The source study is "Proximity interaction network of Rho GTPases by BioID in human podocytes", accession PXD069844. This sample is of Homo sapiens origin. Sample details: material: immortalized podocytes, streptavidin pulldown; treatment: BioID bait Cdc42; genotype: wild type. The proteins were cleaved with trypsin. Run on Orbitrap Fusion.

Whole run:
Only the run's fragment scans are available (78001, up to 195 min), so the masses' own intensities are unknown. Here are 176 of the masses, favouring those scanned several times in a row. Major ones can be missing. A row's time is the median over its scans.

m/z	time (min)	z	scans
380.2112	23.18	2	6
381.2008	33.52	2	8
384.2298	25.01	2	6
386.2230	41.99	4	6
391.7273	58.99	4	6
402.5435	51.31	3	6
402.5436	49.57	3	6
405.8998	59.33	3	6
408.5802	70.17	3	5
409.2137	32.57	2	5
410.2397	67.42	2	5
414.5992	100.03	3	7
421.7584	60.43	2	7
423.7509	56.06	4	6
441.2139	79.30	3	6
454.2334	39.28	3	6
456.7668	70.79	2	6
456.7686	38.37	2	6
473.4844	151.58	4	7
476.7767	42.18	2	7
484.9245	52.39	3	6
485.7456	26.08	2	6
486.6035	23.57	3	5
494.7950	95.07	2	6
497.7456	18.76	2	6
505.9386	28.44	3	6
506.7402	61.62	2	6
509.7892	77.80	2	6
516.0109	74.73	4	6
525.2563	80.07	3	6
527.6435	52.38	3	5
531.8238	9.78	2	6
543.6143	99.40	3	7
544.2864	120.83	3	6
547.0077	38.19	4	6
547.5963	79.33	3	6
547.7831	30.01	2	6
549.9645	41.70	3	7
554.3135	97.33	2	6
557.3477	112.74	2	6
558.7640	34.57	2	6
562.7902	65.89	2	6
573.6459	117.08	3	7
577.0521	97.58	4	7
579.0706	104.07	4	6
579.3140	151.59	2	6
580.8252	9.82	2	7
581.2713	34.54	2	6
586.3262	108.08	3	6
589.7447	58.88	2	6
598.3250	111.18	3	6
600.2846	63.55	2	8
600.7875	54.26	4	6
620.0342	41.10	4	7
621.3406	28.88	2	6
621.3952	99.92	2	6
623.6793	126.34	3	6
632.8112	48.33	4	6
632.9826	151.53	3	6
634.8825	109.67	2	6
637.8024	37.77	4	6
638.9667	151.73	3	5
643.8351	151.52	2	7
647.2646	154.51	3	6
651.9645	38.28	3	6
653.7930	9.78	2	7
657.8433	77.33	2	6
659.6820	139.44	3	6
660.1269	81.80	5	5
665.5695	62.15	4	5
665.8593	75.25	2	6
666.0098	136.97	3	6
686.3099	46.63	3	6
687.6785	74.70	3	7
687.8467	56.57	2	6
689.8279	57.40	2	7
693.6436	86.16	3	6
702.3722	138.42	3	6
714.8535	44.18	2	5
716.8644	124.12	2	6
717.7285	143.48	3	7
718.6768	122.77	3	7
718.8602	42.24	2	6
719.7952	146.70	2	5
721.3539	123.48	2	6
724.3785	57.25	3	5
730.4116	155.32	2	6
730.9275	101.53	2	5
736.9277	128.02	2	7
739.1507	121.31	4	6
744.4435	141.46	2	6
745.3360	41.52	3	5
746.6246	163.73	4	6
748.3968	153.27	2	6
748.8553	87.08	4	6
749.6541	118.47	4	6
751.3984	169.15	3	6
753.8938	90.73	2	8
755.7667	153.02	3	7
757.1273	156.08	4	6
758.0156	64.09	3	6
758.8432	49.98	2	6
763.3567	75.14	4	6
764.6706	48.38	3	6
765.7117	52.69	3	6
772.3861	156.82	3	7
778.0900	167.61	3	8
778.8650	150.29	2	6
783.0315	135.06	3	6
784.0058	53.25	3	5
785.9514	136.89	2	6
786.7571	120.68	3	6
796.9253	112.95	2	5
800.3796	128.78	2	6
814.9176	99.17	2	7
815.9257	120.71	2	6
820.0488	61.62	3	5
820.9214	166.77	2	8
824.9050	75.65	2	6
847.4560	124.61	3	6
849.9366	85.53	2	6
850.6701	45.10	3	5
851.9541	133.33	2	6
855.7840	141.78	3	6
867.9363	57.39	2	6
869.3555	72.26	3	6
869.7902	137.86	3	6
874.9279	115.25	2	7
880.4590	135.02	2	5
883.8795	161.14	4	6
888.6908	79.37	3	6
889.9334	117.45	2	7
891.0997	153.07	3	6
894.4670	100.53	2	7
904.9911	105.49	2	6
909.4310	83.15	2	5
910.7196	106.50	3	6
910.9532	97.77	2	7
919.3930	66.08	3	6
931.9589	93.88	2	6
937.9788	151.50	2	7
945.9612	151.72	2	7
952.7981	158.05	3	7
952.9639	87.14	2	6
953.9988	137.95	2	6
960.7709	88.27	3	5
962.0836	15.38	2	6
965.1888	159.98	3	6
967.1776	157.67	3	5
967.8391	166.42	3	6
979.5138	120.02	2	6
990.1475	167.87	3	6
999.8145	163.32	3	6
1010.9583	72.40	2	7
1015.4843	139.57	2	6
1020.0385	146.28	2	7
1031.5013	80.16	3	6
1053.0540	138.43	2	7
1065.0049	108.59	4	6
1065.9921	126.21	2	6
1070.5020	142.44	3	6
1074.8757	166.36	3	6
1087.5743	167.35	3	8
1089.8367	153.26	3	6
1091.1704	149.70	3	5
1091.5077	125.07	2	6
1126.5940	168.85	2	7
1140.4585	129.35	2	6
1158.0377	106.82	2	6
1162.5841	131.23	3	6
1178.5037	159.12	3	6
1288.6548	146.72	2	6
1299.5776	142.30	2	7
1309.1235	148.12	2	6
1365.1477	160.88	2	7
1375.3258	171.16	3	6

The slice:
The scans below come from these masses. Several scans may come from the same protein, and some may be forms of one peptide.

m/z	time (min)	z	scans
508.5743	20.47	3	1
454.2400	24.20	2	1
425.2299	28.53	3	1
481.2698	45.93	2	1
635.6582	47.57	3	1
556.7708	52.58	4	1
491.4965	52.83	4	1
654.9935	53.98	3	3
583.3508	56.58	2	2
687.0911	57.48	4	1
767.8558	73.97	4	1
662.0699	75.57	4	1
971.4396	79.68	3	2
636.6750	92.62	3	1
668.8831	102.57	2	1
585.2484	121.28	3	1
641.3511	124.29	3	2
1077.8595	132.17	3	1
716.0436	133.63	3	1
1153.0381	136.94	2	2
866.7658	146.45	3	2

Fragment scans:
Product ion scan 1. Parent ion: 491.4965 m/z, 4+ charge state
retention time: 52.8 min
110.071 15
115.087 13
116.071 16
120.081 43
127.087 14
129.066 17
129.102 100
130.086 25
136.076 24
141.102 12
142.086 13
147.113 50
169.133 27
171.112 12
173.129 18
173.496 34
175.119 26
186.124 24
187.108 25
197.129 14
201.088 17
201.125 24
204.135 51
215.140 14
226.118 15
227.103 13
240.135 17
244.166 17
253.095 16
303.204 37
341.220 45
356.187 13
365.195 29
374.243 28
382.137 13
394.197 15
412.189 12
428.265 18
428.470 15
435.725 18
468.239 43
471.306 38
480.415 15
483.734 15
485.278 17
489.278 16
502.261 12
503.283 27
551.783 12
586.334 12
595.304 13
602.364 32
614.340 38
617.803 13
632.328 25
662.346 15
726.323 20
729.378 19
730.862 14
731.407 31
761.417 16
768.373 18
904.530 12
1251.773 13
Marked peaks: 147.113 y1 +K, 204.135 y2 +G, 303.204 y3 +V, 374.243 y4 +A, 503.283 y5 +E, 632.328 y6 +E, 729.378 y7 +P, 365.195 y7²⁺, 502.261 b8²⁺, 617.803 b11²⁺ +SSG, 730.862 b13²⁺ +PE, 129.102 y1-H2O, 130.086 y1-NH3, 186.124 y2-H2O, 187.108 y2-NH3, 485.278 y5-H2O, 356.187 y7-H2O²⁺, 120.081 immonium F
Call: K(+58.01)FSKEEPVSSGPEEAVGK - 0.25 or KFSK(+58.01)EEPVSSGPEEAVGK - 0.15 or something unlisted - 0.60
The doubt is over which residue is modified.

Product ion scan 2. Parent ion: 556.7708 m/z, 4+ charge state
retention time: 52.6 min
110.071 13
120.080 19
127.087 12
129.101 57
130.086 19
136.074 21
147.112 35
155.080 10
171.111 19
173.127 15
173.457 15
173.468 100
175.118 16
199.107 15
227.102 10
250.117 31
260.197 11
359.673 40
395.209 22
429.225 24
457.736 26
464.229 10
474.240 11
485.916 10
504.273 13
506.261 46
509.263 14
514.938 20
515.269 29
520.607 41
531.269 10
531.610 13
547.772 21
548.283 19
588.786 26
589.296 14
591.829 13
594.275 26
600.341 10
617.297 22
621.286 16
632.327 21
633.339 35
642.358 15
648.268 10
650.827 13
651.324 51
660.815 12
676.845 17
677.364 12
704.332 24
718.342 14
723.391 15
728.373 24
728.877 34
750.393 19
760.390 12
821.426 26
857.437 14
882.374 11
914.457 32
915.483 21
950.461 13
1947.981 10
Marked peaks: 147.112 y1 +K, 651.324 y6, 750.393 y7 +V, 821.426 y8 +A, 950.461 y9 +E, 588.786 y11²⁺ +PE, 617.297 y12²⁺ +G, 660.815 y13²⁺ +S, 704.332 y14²⁺ +S, 621.286 b5, 718.342 b6 +P, 359.673 b6²⁺, 129.101 y1-H2O, 130.086 y1-NH3, 474.240 b4-H2O, 120.080 immonium F
Call: FSKEEPVSSGPEEAVGK(+58.01)SSSK - 0.70 or something unlisted - 0.30

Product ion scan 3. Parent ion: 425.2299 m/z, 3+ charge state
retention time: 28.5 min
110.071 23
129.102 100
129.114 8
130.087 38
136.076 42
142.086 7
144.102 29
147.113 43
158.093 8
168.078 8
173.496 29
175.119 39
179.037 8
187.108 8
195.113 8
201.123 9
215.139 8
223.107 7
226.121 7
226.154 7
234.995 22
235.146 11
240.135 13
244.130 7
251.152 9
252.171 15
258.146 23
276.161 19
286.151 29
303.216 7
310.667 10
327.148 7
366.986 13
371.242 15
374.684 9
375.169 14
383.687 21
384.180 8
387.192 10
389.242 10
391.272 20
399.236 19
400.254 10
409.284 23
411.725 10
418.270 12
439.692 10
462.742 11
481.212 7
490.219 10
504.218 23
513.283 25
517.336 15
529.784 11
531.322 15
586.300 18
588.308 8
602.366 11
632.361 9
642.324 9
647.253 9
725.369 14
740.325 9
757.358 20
Marked peaks: 147.113 y1 +K, 389.242 y3 +LE, 517.336 y4 +K, 632.361 y5 +D, 286.151 b2 +RE, 399.236 b3 +L, 513.283 b4 +N, 642.324 b5 +E, 757.358 b6 +D, 129.102 y1-H2O, 130.087 y1-NH3, 258.146 y2-H2O, 740.325 b6-NH3, 129.114 a1, 371.242 a3
Call: RELNEDKLEK - 0.99

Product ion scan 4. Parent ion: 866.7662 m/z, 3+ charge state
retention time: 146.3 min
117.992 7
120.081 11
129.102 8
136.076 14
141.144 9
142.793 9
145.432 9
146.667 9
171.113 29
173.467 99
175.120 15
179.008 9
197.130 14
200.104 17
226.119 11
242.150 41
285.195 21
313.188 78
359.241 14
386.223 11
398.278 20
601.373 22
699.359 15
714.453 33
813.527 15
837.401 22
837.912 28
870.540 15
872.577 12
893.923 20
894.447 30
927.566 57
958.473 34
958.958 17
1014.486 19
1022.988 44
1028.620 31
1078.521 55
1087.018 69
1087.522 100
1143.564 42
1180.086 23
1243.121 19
Marked peaks: 175.120 y1 +R, 601.373 y5, 714.453 y6 +I, 813.527 y7 +V, 870.540 y8 +G, 927.566 y9 +G, 1028.620 y10 +T, 958.473 y17²⁺, 1022.988 y18²⁺ +E, 1087.018 y19²⁺ +Q, 1143.564 y20²⁺ +I, 1243.121 y23²⁺ +GAA, 171.113 b2 +IG, 242.150 b3 +A, 313.188 b4 +A, 1014.486 y18-NH3²⁺, 1078.521 y19-NH3²⁺, 285.195 a4, 200.104 GAA internal, 136.076 immonium Y, 1087.522 y19²⁺ M+1
Call: IGAAIQEELGYNC(+58.01)QTGGVIAEILR + a sodium ion in place of a proton (+21.982 Da) (site open) - 0.90

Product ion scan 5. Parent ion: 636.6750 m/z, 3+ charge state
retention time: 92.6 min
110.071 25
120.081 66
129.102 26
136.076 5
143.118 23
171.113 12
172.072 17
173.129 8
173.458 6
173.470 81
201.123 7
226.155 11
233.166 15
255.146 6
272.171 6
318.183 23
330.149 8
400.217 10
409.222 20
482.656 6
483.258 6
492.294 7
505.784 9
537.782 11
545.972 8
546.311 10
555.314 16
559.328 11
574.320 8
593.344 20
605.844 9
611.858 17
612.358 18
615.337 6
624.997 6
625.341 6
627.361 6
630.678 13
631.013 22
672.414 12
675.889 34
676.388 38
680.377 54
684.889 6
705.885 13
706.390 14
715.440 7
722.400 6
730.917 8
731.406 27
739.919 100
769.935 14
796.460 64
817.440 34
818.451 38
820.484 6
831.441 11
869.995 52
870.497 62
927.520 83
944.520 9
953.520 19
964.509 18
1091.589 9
Marked peaks: 492.294 y4, 593.344 y5 +T, 680.377 y6 +S, 817.440 y7 +H, 409.222 y7²⁺, 964.509 y8 +F, 705.885 y12²⁺, 769.935 y13²⁺ +K, 818.451 y14²⁺ +P, 545.972 y14³⁺, 172.072 b2 +GN, 831.441 b8, 944.520 b9 +I, 1091.589 b10 +F, 546.311 b10²⁺, 400.217 y7-H2O²⁺, 615.337 y11-H2O²⁺, 537.782 b10-NH3²⁺, 630.678 p-H2O³⁺, 631.013 p-NH3³⁺, 318.183 FIG internal, 559.328 PKYGL internal, 672.414 PKYGLI internal, 110.071 immonium H, 120.081 immonium F, 136.076 immonium Y, 706.390 y12²⁺ M+1
Call: GNTPKYGLIFHSTFIGR - 0.99

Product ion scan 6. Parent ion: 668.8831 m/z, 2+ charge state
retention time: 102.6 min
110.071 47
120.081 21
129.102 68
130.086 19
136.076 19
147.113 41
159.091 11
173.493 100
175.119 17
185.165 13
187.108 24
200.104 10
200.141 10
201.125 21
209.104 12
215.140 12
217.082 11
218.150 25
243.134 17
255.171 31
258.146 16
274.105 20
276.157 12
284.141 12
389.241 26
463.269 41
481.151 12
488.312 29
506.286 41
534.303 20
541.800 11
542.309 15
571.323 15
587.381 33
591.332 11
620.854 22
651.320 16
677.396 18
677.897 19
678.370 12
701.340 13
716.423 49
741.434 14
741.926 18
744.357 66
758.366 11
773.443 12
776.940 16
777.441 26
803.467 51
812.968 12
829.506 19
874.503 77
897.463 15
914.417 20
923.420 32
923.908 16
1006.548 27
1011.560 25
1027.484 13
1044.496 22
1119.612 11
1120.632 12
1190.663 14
Marked peaks: 147.113 y1 +K, 218.150 y2 +A, 803.467 y8, 874.503 y9 +A, 1011.560 y10 +H, 506.286 y10²⁺, 541.800 y11²⁺ +A, 255.171 b2 +(+27.99)-LI, 463.269 b4 +AH, 534.303 b5 +A, 591.332 b6 +G, 678.370 b7 +S, 1006.548 b10 +LTN, 1119.612 b11 +L, 1190.663 b12 +A, 129.102 y1-H2O, 130.086 y1-NH3, 200.141 y2-H2O, 201.125 y2-NH3, 773.443 b8-H2O, 258.146 GSL internal, 110.071 immonium H
Call: (+27.99)-LIAHAGSLTNLAK - 0.85 or something unlisted - 0.15

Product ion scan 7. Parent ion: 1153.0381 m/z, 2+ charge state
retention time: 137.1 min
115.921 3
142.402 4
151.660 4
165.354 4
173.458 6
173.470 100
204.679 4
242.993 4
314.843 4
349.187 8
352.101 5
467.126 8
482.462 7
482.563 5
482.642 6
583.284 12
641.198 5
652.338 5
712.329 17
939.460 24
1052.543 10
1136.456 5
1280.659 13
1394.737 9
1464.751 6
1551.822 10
Marked peaks: 349.187 y3 +SSR, 583.284 y5 +SF, 712.329 y6 +E, 939.460 y8 +NI, 1052.543 y9 +I, 1280.659 y11 +DL, 1464.751 y13 +AI, 1551.822 y14 +S, 641.198 b6, 352.101 M(+15.99)GM(+15.99) internal, 467.126 M(+15.99)GM(+15.99)D internal
Call: SSM(+15.99)GM(+15.99)DISAIDLINIESFSSR - 0.90

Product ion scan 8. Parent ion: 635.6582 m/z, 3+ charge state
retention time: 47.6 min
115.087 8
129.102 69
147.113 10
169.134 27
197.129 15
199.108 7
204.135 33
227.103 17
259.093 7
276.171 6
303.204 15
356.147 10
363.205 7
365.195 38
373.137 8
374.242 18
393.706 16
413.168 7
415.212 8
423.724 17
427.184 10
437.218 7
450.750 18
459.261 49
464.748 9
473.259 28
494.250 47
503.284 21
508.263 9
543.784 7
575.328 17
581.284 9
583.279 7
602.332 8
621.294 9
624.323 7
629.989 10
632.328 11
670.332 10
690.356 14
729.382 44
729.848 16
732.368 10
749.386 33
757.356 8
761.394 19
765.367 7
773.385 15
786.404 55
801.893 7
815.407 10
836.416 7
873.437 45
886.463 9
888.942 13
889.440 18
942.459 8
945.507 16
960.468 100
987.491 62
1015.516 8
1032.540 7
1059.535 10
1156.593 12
Marked peaks: 147.113 y1 +K, 204.135 y2 +G, 303.204 y3 +V, 374.242 y4 +A, 503.284 y5 +E, 632.328 y6 +E, 729.382 y7 +P, 365.195 y7²⁺, 786.404 y8 +G, 393.706 y8²⁺, 873.437 y9 +S, 437.218 y9²⁺, 960.468 y10 +S, 1059.535 y11 +V, 1156.593 y12 +P, 815.407 y16²⁺, 888.942 y17²⁺ +F, 276.171 b2 +KF, 363.205 b3 +S, 749.386 b6 +KEE, 423.724 b7²⁺ +P, 945.507 b8 +V, 473.259 b8²⁺, 1032.540 b9 +S, 801.893 b15²⁺, 129.102 y1-H2O, 942.459 y10-H2O, 602.332 b5-H2O, 415.212 b7-NH3²⁺, 464.748 b8-NH3²⁺, 1015.516 b9-NH3, 508.263 b9-NH3²⁺, 629.989 p-NH3³⁺, 169.134 PV-CO internal, 197.129 PV internal, 199.108 EP-CO internal, 227.103 EP internal, 259.093 EE internal, 356.147 EEP internal, 413.168 GPEE internal, 427.184 PEEA internal, 583.279 PEEAVG internal, 889.440 y17²⁺ M+1
Call: KFSKEEPVSSGPEEAVGK - 0.99

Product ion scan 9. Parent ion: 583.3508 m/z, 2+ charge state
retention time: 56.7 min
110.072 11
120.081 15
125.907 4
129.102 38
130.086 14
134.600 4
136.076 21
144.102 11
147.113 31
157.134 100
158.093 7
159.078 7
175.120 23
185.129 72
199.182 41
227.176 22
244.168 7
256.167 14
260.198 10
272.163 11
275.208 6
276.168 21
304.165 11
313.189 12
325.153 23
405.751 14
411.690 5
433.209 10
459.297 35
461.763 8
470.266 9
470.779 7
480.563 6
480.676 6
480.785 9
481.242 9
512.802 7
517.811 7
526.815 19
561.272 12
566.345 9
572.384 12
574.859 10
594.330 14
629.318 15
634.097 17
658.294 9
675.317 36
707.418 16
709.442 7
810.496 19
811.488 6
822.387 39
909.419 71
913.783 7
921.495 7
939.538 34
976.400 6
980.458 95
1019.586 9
Marked peaks: 147.113 y1 +K, 275.208 y2 +K, 459.297 y4 +PS, 572.384 y5 +L, 709.442 y6 +H, 810.496 y7 +T, 405.751 y7²⁺, 939.538 y8 +E, 470.266 y8²⁺, 526.815 y9²⁺ +L, 227.176 b2 +LL, 594.330 b5 +ETH, 707.418 b6 +L, 1019.586 b9 +PSK, 129.102 y1-H2O, 130.086 y1-NH3, 461.763 y8-NH3²⁺, 517.811 y9-H2O²⁺, 199.182 a2, 313.189 PSK internal, 481.242 LETH internal, 110.072 immonium H
Call: LLETHLPSKK - 0.99

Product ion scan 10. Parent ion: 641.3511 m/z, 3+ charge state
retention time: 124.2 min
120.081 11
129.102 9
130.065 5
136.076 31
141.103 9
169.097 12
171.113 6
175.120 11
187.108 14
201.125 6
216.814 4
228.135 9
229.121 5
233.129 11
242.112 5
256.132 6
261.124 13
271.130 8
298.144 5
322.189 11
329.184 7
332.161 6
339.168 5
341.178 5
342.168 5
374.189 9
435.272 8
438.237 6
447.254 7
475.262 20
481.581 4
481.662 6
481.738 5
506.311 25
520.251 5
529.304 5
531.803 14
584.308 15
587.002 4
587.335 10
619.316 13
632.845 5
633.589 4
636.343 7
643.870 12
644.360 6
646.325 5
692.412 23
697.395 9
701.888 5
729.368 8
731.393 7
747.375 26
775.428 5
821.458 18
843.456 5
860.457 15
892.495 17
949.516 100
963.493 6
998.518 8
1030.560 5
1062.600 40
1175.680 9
Marked peaks: 175.120 y1 +R, 322.189 y2 +F, 435.272 y3 +L, 506.311 y4 +A, 692.412 y5 +K(+58.01), 821.458 y6 +E, 892.495 y7 +A, 949.516 y8 +G, 475.262 y8²⁺, 1062.600 y9 +L, 531.803 y9²⁺, 1175.680 y10 +I, 587.002 y16³⁺, 261.124 b2 +YP, 332.161 b3 +A, 619.316 b6 +STV, 747.375 b7 +Q, 860.457 b8 +I, 1030.560 b10 +LG, 438.237 y7-NH3²⁺, 643.870 y11-NH3²⁺, 729.368 b7-H2O, 233.129 a2, 141.103 PA-CO internal, 169.097 PA internal, 171.113 LG internal, 201.125 TV internal, 228.135 VQ internal, 256.132 PAS internal, 329.184 TVQ internal, 584.308 PASTVQ internal, 120.081 immonium F, 136.076 immonium Y
Call: YPASTVQILGAEK(+58.01)ALFR - 0.70 or something unlisted - 0.30

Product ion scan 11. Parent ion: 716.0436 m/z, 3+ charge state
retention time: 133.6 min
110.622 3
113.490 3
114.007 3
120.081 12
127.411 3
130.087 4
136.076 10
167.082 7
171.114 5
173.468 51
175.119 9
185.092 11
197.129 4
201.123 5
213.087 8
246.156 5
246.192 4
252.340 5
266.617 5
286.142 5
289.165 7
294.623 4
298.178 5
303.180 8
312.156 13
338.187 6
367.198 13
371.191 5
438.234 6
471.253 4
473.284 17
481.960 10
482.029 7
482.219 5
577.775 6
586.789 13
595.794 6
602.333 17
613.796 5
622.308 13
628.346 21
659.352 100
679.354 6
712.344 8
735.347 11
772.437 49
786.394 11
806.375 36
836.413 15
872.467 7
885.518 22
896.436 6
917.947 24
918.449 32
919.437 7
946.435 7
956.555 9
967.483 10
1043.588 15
Marked peaks: 175.119 y1 +R, 246.156 y2 +A, 303.180 y3 +G, 473.284 y5 +AV, 602.333 y6 +E, 659.352 y7 +G, 772.437 y8 +I, 885.518 y9 +L, 956.555 y10 +A, 1043.588 y11 +S, 735.347 b6, 806.375 b7 +A, 595.794 b11²⁺, 586.789 b11-H2O²⁺, 622.308 b12-H2O²⁺, 167.082 PS-H2O internal, 171.114 VA internal, 185.092 PS internal, 201.123 SL internal, 298.178 PSL internal, 371.191 IGEA internal
Call: SK(+58.01)M(+15.99)SQVAPSLSALIGEAVGAR - 0.70 or something unlisted - 0.30

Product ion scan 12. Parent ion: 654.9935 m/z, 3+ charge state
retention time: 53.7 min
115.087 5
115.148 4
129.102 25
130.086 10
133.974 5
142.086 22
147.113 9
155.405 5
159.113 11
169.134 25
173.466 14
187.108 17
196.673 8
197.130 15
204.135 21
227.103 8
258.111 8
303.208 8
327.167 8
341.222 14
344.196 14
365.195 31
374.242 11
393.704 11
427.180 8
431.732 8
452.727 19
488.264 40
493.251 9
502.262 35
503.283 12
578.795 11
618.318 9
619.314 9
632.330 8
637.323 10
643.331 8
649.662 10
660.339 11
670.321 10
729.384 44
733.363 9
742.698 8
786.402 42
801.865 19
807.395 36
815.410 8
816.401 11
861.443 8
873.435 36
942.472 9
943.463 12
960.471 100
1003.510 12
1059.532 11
Against scan 8, the neutral mass is about 58.01 Da heavier. The peaks in common include scan 8's y7, y7²⁺, y8, y8²⁺, y9, y10, y11 and y16²⁺. Shifted by that mass, divided by the ion's charge: scan 8's b6 to 807.395, b7²⁺ to 452.727, b8 to 1003.510, b8²⁺ to 502.262.
Marked peaks: 147.113 y1 +K, 204.135 y2 +G, 303.208 y3 +V, 374.242 y4 +A, 503.283 y5 +E, 632.330 y6 +E, 729.384 y7 +P, 365.195 y7²⁺, 786.402 y8 +G, 393.704 y8²⁺, 873.435 y9 +S, 960.471 y10 +S, 1059.532 y11 +V, 578.795 y12²⁺ +P, 643.331 y13²⁺ +E, 815.410 y16²⁺ +SKE, 807.395 b6, 452.727 b7²⁺ +P, 1003.510 b8 +V, 502.262 b8²⁺, 129.102 y1-H2O, 130.086 y1-NH3, 187.108 y2-NH3, 942.472 y10-H2O, 660.339 b5-H2O, 493.251 b8-H2O²⁺, 159.113 a1, 169.134 PV-CO internal, 197.130 PV internal, 227.103 EP internal
Call: K(+58.01)FSKEEPVSSGPEEAVGK - 0.65 or KFSK(+58.01)EEPVSSGPEEAVGK - 0.10 or something unlisted - 0.25
The doubt is over which residue is modified.

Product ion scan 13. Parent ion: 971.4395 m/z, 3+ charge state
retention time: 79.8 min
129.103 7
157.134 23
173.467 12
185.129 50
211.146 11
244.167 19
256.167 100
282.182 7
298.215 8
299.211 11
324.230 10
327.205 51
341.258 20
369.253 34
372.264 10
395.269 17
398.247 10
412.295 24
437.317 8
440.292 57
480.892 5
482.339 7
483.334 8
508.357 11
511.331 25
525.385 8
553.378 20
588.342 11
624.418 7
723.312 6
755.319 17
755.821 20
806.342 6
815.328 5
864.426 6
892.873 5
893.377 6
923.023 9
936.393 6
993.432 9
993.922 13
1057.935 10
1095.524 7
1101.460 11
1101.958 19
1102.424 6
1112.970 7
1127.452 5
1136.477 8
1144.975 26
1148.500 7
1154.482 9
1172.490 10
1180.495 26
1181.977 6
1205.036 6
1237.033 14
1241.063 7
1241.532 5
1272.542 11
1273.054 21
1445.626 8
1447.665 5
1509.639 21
Marked peaks: 244.167 y2 +PK, 372.264 y3 +K, 588.342 y5 +SE, 864.426 y7 +EM(+15.99), 1154.482 y9 +C(+58.01)E, 1509.639 y12 +PEE, 755.319 y12²⁺, 892.873 y15²⁺ +SST, 936.393 y16²⁺ +S, 993.432 y17²⁺ +N, 1057.935 y18²⁺ +E, 1101.460 y19²⁺ +S, 1144.975 y20²⁺ +S, 1180.495 y21²⁺ +A, 1237.033 y22²⁺ +L, 1272.542 y23²⁺ +A, 185.129 b2 +LA, 256.167 b3 +A, 369.253 b4 +L, 440.292 b5 +A, 553.378 b6 +L, 624.418 b7 +A, 129.103 y1-H2O, 1136.477 y9-H2O, 1445.626 y12-CH4SO, 723.312 y12-CH4SO²⁺, 1112.970 y20-CH4SO²⁺, 1205.036 y22-CH4SO²⁺, 157.134 a2, 341.258 a4, 412.295 a5, 525.385 a6, 298.215 LAL internal, 327.205 AALA internal, 755.821 y12²⁺ M+1, 893.377 y15²⁺ M+1, 1101.958 y19²⁺ M+1, 1273.054 y23²⁺ M+1
Call: LAALALASSENSSSTPEEC(+58.01)EEM(+15.99)SEKPK - 0.99

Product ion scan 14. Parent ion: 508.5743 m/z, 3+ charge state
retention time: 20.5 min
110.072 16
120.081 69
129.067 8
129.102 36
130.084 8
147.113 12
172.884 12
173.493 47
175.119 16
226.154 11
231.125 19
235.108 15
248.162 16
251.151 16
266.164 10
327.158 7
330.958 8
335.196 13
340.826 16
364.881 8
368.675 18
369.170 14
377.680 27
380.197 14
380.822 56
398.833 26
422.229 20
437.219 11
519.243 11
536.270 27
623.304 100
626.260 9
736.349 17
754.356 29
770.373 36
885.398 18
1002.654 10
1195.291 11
Marked peaks: 147.113 y1 +K, 248.162 y2 +T, 335.196 y3 +S, 422.229 y4 +S, 536.270 y5 +N, 623.304 y6 +S, 770.373 y7 +F, 885.398 y8 +D, 266.164 b2 +KH, 754.356 b7, 377.680 b7²⁺, 129.102 y1-H2O, 130.084 y1-NH3, 519.243 y5-NH3, 736.349 b7-H2O, 368.675 b7-H2O²⁺, 369.170 b7-NH3²⁺, 235.108 FS internal, 110.072 immonium H, 120.081 immonium F
Call: KHNTGTDFSNSSTK - 0.99

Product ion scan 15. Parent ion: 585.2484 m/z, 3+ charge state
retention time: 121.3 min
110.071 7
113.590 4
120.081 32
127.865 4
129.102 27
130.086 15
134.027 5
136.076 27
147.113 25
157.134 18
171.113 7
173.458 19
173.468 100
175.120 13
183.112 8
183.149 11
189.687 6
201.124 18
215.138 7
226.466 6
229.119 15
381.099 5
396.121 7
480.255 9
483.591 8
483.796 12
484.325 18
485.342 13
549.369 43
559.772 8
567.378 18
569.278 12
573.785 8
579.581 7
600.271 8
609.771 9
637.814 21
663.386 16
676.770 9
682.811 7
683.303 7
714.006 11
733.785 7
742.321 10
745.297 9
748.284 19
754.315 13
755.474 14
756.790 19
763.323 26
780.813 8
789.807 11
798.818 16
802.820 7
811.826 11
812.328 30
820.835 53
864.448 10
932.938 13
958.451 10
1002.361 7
Marked peaks: 147.113 y1 +K, 864.448 y8, 682.811 y12²⁺, 763.323 y13²⁺ +C(+58.01), 820.835 y14²⁺ +D, 229.119 b2 +ID, 129.102 y1-H2O, 130.086 y1-NH3, 600.271 y11-H2O²⁺, 754.315 y13-H2O²⁺, 811.826 y14-H2O²⁺, 812.328 y14-NH3²⁺, 201.124 a2, 579.581 p-NH3³⁺, 396.121 C(+58.01)FS internal, 120.081 immonium F
Call: IDC(+58.01)FSEVPTSVFGEK with a calcium ion in place of two protons (+37.947 Da) (unlocalised) - 0.40 or something unlisted - 0.60

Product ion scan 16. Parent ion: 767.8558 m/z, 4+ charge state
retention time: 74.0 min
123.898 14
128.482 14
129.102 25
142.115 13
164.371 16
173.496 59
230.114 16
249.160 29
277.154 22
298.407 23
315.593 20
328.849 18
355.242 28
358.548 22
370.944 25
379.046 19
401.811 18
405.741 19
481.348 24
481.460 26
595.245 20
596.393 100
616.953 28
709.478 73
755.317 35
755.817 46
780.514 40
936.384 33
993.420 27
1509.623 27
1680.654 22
Against scan 13, the neutral mass is about 156.10 Da heavier. The peaks in common include that scan's y12, y12²⁺, y16²⁺ and y17²⁺. Moved by the same mass: that scan's b5 to 596.393 (b6 here), b6 to 709.478 (b7 here), b7 to 780.514 (b8 here).
Marked peaks: 1509.623 y12, 755.317 y12²⁺, 936.384 y16²⁺, 993.420 y17²⁺ +N, 596.393 b6, 709.478 b7 +L, 355.242 b7²⁺, 780.514 b8 +A, 129.102 y1-H2O, 1680.654 y14-NH3, 755.817 y12²⁺ M+1
Call: RLAALALASSENSSSTPEEC(+58.01)EEM(+15.99)SEKPK - 0.60 or something unlisted - 0.40

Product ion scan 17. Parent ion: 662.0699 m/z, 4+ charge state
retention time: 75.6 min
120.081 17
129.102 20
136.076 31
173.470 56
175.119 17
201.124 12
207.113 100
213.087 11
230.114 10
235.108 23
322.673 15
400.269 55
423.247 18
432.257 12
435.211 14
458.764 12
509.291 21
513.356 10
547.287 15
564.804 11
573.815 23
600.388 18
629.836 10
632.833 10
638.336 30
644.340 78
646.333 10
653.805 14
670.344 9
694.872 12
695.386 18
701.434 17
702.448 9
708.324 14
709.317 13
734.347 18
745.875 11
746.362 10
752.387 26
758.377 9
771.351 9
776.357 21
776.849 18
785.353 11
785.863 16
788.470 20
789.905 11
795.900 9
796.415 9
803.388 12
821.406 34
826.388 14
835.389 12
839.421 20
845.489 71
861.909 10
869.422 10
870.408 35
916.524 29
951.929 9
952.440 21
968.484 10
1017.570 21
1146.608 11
Marked peaks: 175.119 y1 +R, 400.269 y3 +PK, 513.356 y4 +I, 600.388 y5 +S, 701.434 y6 +T, 788.470 y7 +S, 845.489 y8 +G, 423.247 y8²⁺, 916.524 y9 +A, 458.764 y9²⁺, 1017.570 y10 +T, 509.291 y10²⁺, 1146.608 y11 +E, 573.815 y11²⁺, 638.336 y12²⁺ +E, 694.872 y13²⁺ +L, 752.387 y14²⁺ +D, 795.900 y15²⁺ +S, 839.421 y16²⁺ +S, 235.108 b2 +SF, 708.324 b6, 821.406 b7 +L, 564.804 y11-H2O²⁺, 803.388 b7-H2O, 207.113 a2, 201.124 SI internal, 230.114 TAG internal, 120.081 immonium F
Call: SFSKEELM(+15.99)SSDLEETAGSTSIPKR - 0.99

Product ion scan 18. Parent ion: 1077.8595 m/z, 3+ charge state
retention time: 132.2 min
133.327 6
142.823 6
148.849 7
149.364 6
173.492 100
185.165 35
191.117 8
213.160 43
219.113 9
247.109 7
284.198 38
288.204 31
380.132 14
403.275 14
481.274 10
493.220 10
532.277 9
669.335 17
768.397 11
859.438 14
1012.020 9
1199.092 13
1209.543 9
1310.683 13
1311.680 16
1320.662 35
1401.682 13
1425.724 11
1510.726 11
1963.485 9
Marked peaks: 288.204 y2 +LR, 532.277 y4 +ED, 669.335 y5 +H, 768.397 y6 +V, 1310.683 y12, 1425.724 y13 +N(+0.98), 1012.020 y19²⁺, 1320.662 y25²⁺, 213.160 b2 +LV, 284.198 b3 +A, 1209.543 b11, 185.165 a2, 191.117 AF-CO internal, 219.113 AF internal, 380.132 AFC(+58.01) internal, 1311.680 y12 M+1
Call: LVAFC(+58.01)PFASSQVALENAN(+0.98)AVSEGVVHEDLR - 0.65 or LVAFC(+58.01)PFASSQVALEN(+0.98)ANAVSEGVVHEDLR - 0.20 or something unlisted - 0.15
The doubt is over which residue is modified.

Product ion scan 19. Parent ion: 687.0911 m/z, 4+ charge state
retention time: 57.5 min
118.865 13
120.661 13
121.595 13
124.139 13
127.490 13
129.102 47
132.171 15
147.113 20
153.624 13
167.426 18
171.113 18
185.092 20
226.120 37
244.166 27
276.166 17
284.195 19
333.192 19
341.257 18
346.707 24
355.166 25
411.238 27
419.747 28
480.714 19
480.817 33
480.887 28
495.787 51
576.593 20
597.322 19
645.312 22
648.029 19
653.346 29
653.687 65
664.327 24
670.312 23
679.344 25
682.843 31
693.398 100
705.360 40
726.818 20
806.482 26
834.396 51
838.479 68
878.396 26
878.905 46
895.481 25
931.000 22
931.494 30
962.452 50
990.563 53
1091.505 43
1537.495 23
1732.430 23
Marked peaks: 147.113 y1 +K, 244.166 y2 +P, 693.398 y6, 806.482 y7 +I, 990.563 y9 +PS, 495.787 y9²⁺, 838.479 b7, 419.747 b7²⁺, 682.843 b12²⁺, 878.396 b15²⁺ +M(+15.99)ED, 129.102 y1-H2O, 679.344 PQEVPQ internal, 878.905 b15²⁺ M+1
Call: KQKPQEVPQEN(+0.98)GM(+15.99)EDPSISFSKPK - 0.85 or KQKPQEVPQ(+0.98)ENGM(+15.99)EDPSISFSKPK - 0.05
The doubt is over which residue is modified.

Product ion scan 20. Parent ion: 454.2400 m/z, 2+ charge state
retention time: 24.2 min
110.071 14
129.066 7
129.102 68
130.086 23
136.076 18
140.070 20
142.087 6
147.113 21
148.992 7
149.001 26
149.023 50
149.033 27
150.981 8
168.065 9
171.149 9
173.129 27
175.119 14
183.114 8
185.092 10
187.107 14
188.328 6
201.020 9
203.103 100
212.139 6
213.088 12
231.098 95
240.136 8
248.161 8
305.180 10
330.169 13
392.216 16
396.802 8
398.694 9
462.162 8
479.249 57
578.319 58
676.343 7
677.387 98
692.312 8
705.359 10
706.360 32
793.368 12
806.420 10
Marked peaks: 147.113 y1 +K, 305.180 y3 +SA, 392.216 y4 +S, 479.249 y5 +S, 578.319 y6 +V, 677.387 y7 +V, 806.420 y8 +E, 231.098 b2 +TE, 330.169 b3 +V, 129.102 y1-H2O, 130.086 y1-NH3, 213.088 b2-H2O, 203.103 a2, 187.107 VS internal
Call: TEVVSSSAK - 0.99

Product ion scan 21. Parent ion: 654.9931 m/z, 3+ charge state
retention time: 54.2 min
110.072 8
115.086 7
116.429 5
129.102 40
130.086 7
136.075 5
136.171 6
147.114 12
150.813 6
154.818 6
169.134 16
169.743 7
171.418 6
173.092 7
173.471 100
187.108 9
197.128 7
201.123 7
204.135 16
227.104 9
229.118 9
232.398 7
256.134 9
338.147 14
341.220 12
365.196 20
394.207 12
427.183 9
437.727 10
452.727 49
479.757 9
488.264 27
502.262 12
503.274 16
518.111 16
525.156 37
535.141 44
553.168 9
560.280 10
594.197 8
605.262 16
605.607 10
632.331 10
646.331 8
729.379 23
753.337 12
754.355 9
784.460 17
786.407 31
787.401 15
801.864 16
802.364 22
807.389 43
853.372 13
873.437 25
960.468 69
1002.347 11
Against scan 8, this peptide measures about 58.00 Da heavier. The peaks in common include scan 8's y1, y2, y6, y7, y7²⁺, y8, y9 and y10. Shifted by that mass, divided by the ion's charge: that scan's b6 to 807.389, b7²⁺ to 452.727, b8²⁺ to 502.262.
Marked peaks: 147.114 y1 +K, 204.135 y2 +G, 632.331 y6, 729.379 y7 +P, 365.196 y7²⁺, 786.407 y8 +G, 873.437 y9 +S, 960.468 y10 +S, 807.389 b6, 452.727 b7²⁺ +P, 502.262 b8²⁺ +V, 129.102 y1-H2O, 130.086 y1-NH3, 187.108 y2-NH3, 427.183 PEEA internal
Call: KFSK(+58.01)EEPVSSGPEEAVGK - 0.50 or K(+58.01)FSKEEPVSSGPEEAVGK - 0.20 or something unlisted - 0.30
The doubt is over which residue is modified.

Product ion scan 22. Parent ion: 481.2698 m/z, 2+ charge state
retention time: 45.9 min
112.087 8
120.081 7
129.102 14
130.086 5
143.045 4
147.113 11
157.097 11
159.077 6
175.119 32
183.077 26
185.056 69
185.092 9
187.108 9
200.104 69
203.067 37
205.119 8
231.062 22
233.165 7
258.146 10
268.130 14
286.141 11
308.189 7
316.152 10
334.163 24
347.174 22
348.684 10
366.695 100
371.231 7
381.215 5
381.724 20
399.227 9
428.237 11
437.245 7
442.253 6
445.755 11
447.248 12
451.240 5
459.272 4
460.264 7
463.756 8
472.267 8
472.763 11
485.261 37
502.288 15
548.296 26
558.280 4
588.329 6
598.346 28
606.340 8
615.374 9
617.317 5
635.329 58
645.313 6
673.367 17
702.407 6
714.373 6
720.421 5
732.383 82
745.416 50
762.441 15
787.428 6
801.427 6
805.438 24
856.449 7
Marked peaks: 175.119 y1 +R, 502.288 y4 +GNR, 615.374 y5 +I, 308.189 y5²⁺, 762.441 y6 +F, 381.724 y6²⁺, 445.755 y7²⁺ +Q, 200.104 b2 +AQ, 347.174 b3 +F, 460.264 b4 +I, 787.428 b7 +GNR, 428.237 y3-NH3, 485.261 y4-NH3, 598.346 y5-NH3, 745.416 y6-NH3, 437.245 y7-NH3²⁺, 183.077 b2-NH3, 442.253 b4-H2O, 472.267 p-H2O²⁺, 472.763 p-NH3²⁺, 112.087 immonium R-NH3, 120.081 immonium F
Call: AQFIGNRR - 0.98

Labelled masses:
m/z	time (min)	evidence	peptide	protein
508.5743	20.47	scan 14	KHNTGTDFSNSSTK	VCPIP1
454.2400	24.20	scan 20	TEVVSSSAK	VCPIP1
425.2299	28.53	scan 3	RELNEDKLEK	NOP56
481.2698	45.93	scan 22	AQFIGNRR	NOP56
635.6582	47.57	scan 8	KFSKEEPVSSGPEEAVGK	NOP56
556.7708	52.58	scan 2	FSKEEPVSSGPEEAVGK(+58.01)SSSK (uncertain)	NOP56, if the peptide is right
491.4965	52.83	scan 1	K(+58.01)FSKEEPVSSGPEEAVGK (only a guess)	NOP56, if the peptide is right
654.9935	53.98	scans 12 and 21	K(+58.01)FSKEEPVSSGPEEAVGK (uncertain)	NOP56, if the peptide is right
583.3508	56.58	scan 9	LLETHLPSKK	NOP56
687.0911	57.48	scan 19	KQKPQEVPQEN(+0.98)GM(+15.99)EDPSISFSKPK (site uncertain)	NOP56
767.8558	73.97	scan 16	RLAALALASSENSSSTPEEC(+58.01)EEM(+15.99)SEKPK (uncertain)	NOP56, if the peptide is right
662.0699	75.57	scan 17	SFSKEELM(+15.99)SSDLEETAGSTSIPKR	NOP56
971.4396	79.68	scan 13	LAALALASSENSSSTPEEC(+58.01)EEM(+15.99)SEKPK	NOP56
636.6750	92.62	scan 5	GNTPKYGLIFHSTFIGR	NOP56
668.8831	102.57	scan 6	(+27.99)-LIAHAGSLTNLAK	NOP56
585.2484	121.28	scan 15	IDC(+58.01)FSEVPTSVFGEK with a calcium ion in place of two protons (+37.947 Da); the site is not settled (only a guess)	NOP56, if the peptide is right
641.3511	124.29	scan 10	YPASTVQILGAEK(+58.01)ALFR (uncertain)	NOP56, if the peptide is right
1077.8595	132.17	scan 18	LVAFC(+58.01)PFASSQVALENAN(+0.98)AVSEGVVHEDLR (site uncertain)	NOP56
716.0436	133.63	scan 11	SK(+58.01)M(+15.99)SQVAPSLSALIGEAVGAR (uncertain)	NOP56, if the peptide is right
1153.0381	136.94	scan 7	SSM(+15.99)GM(+15.99)DISAIDLINIESFSSR	NOP56
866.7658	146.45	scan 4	IGAAIQEELGYNC(+58.01)QTGGVIAEILR plus a sodium ion in place of a proton (+21.982 Da), site not determined	NOP56

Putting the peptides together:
- Scans 3, 4, 5, 6, 7, 8, 9, 13, 17, 18, 19 and 22: 12 peptides of Nucleolar protein 56 (NOP56, O00567). These scans cover residues 48-77, 79-88, 100-123, 214-230, 250-270, 308-320, 343-359, 454-480, 484-507, 511-534 and 561-578 of its 594 residues. Scans 1, 2, 10, 11, 12, 15, 16 and 21 may belong here too.
- Scans 14 and 20: 2 peptides of Deubiquitinating protein VCPIP1 (VCPIP1, Q96JH7). These scans cover residues 1053-1066 and 1141-1149 of its 1222 residues.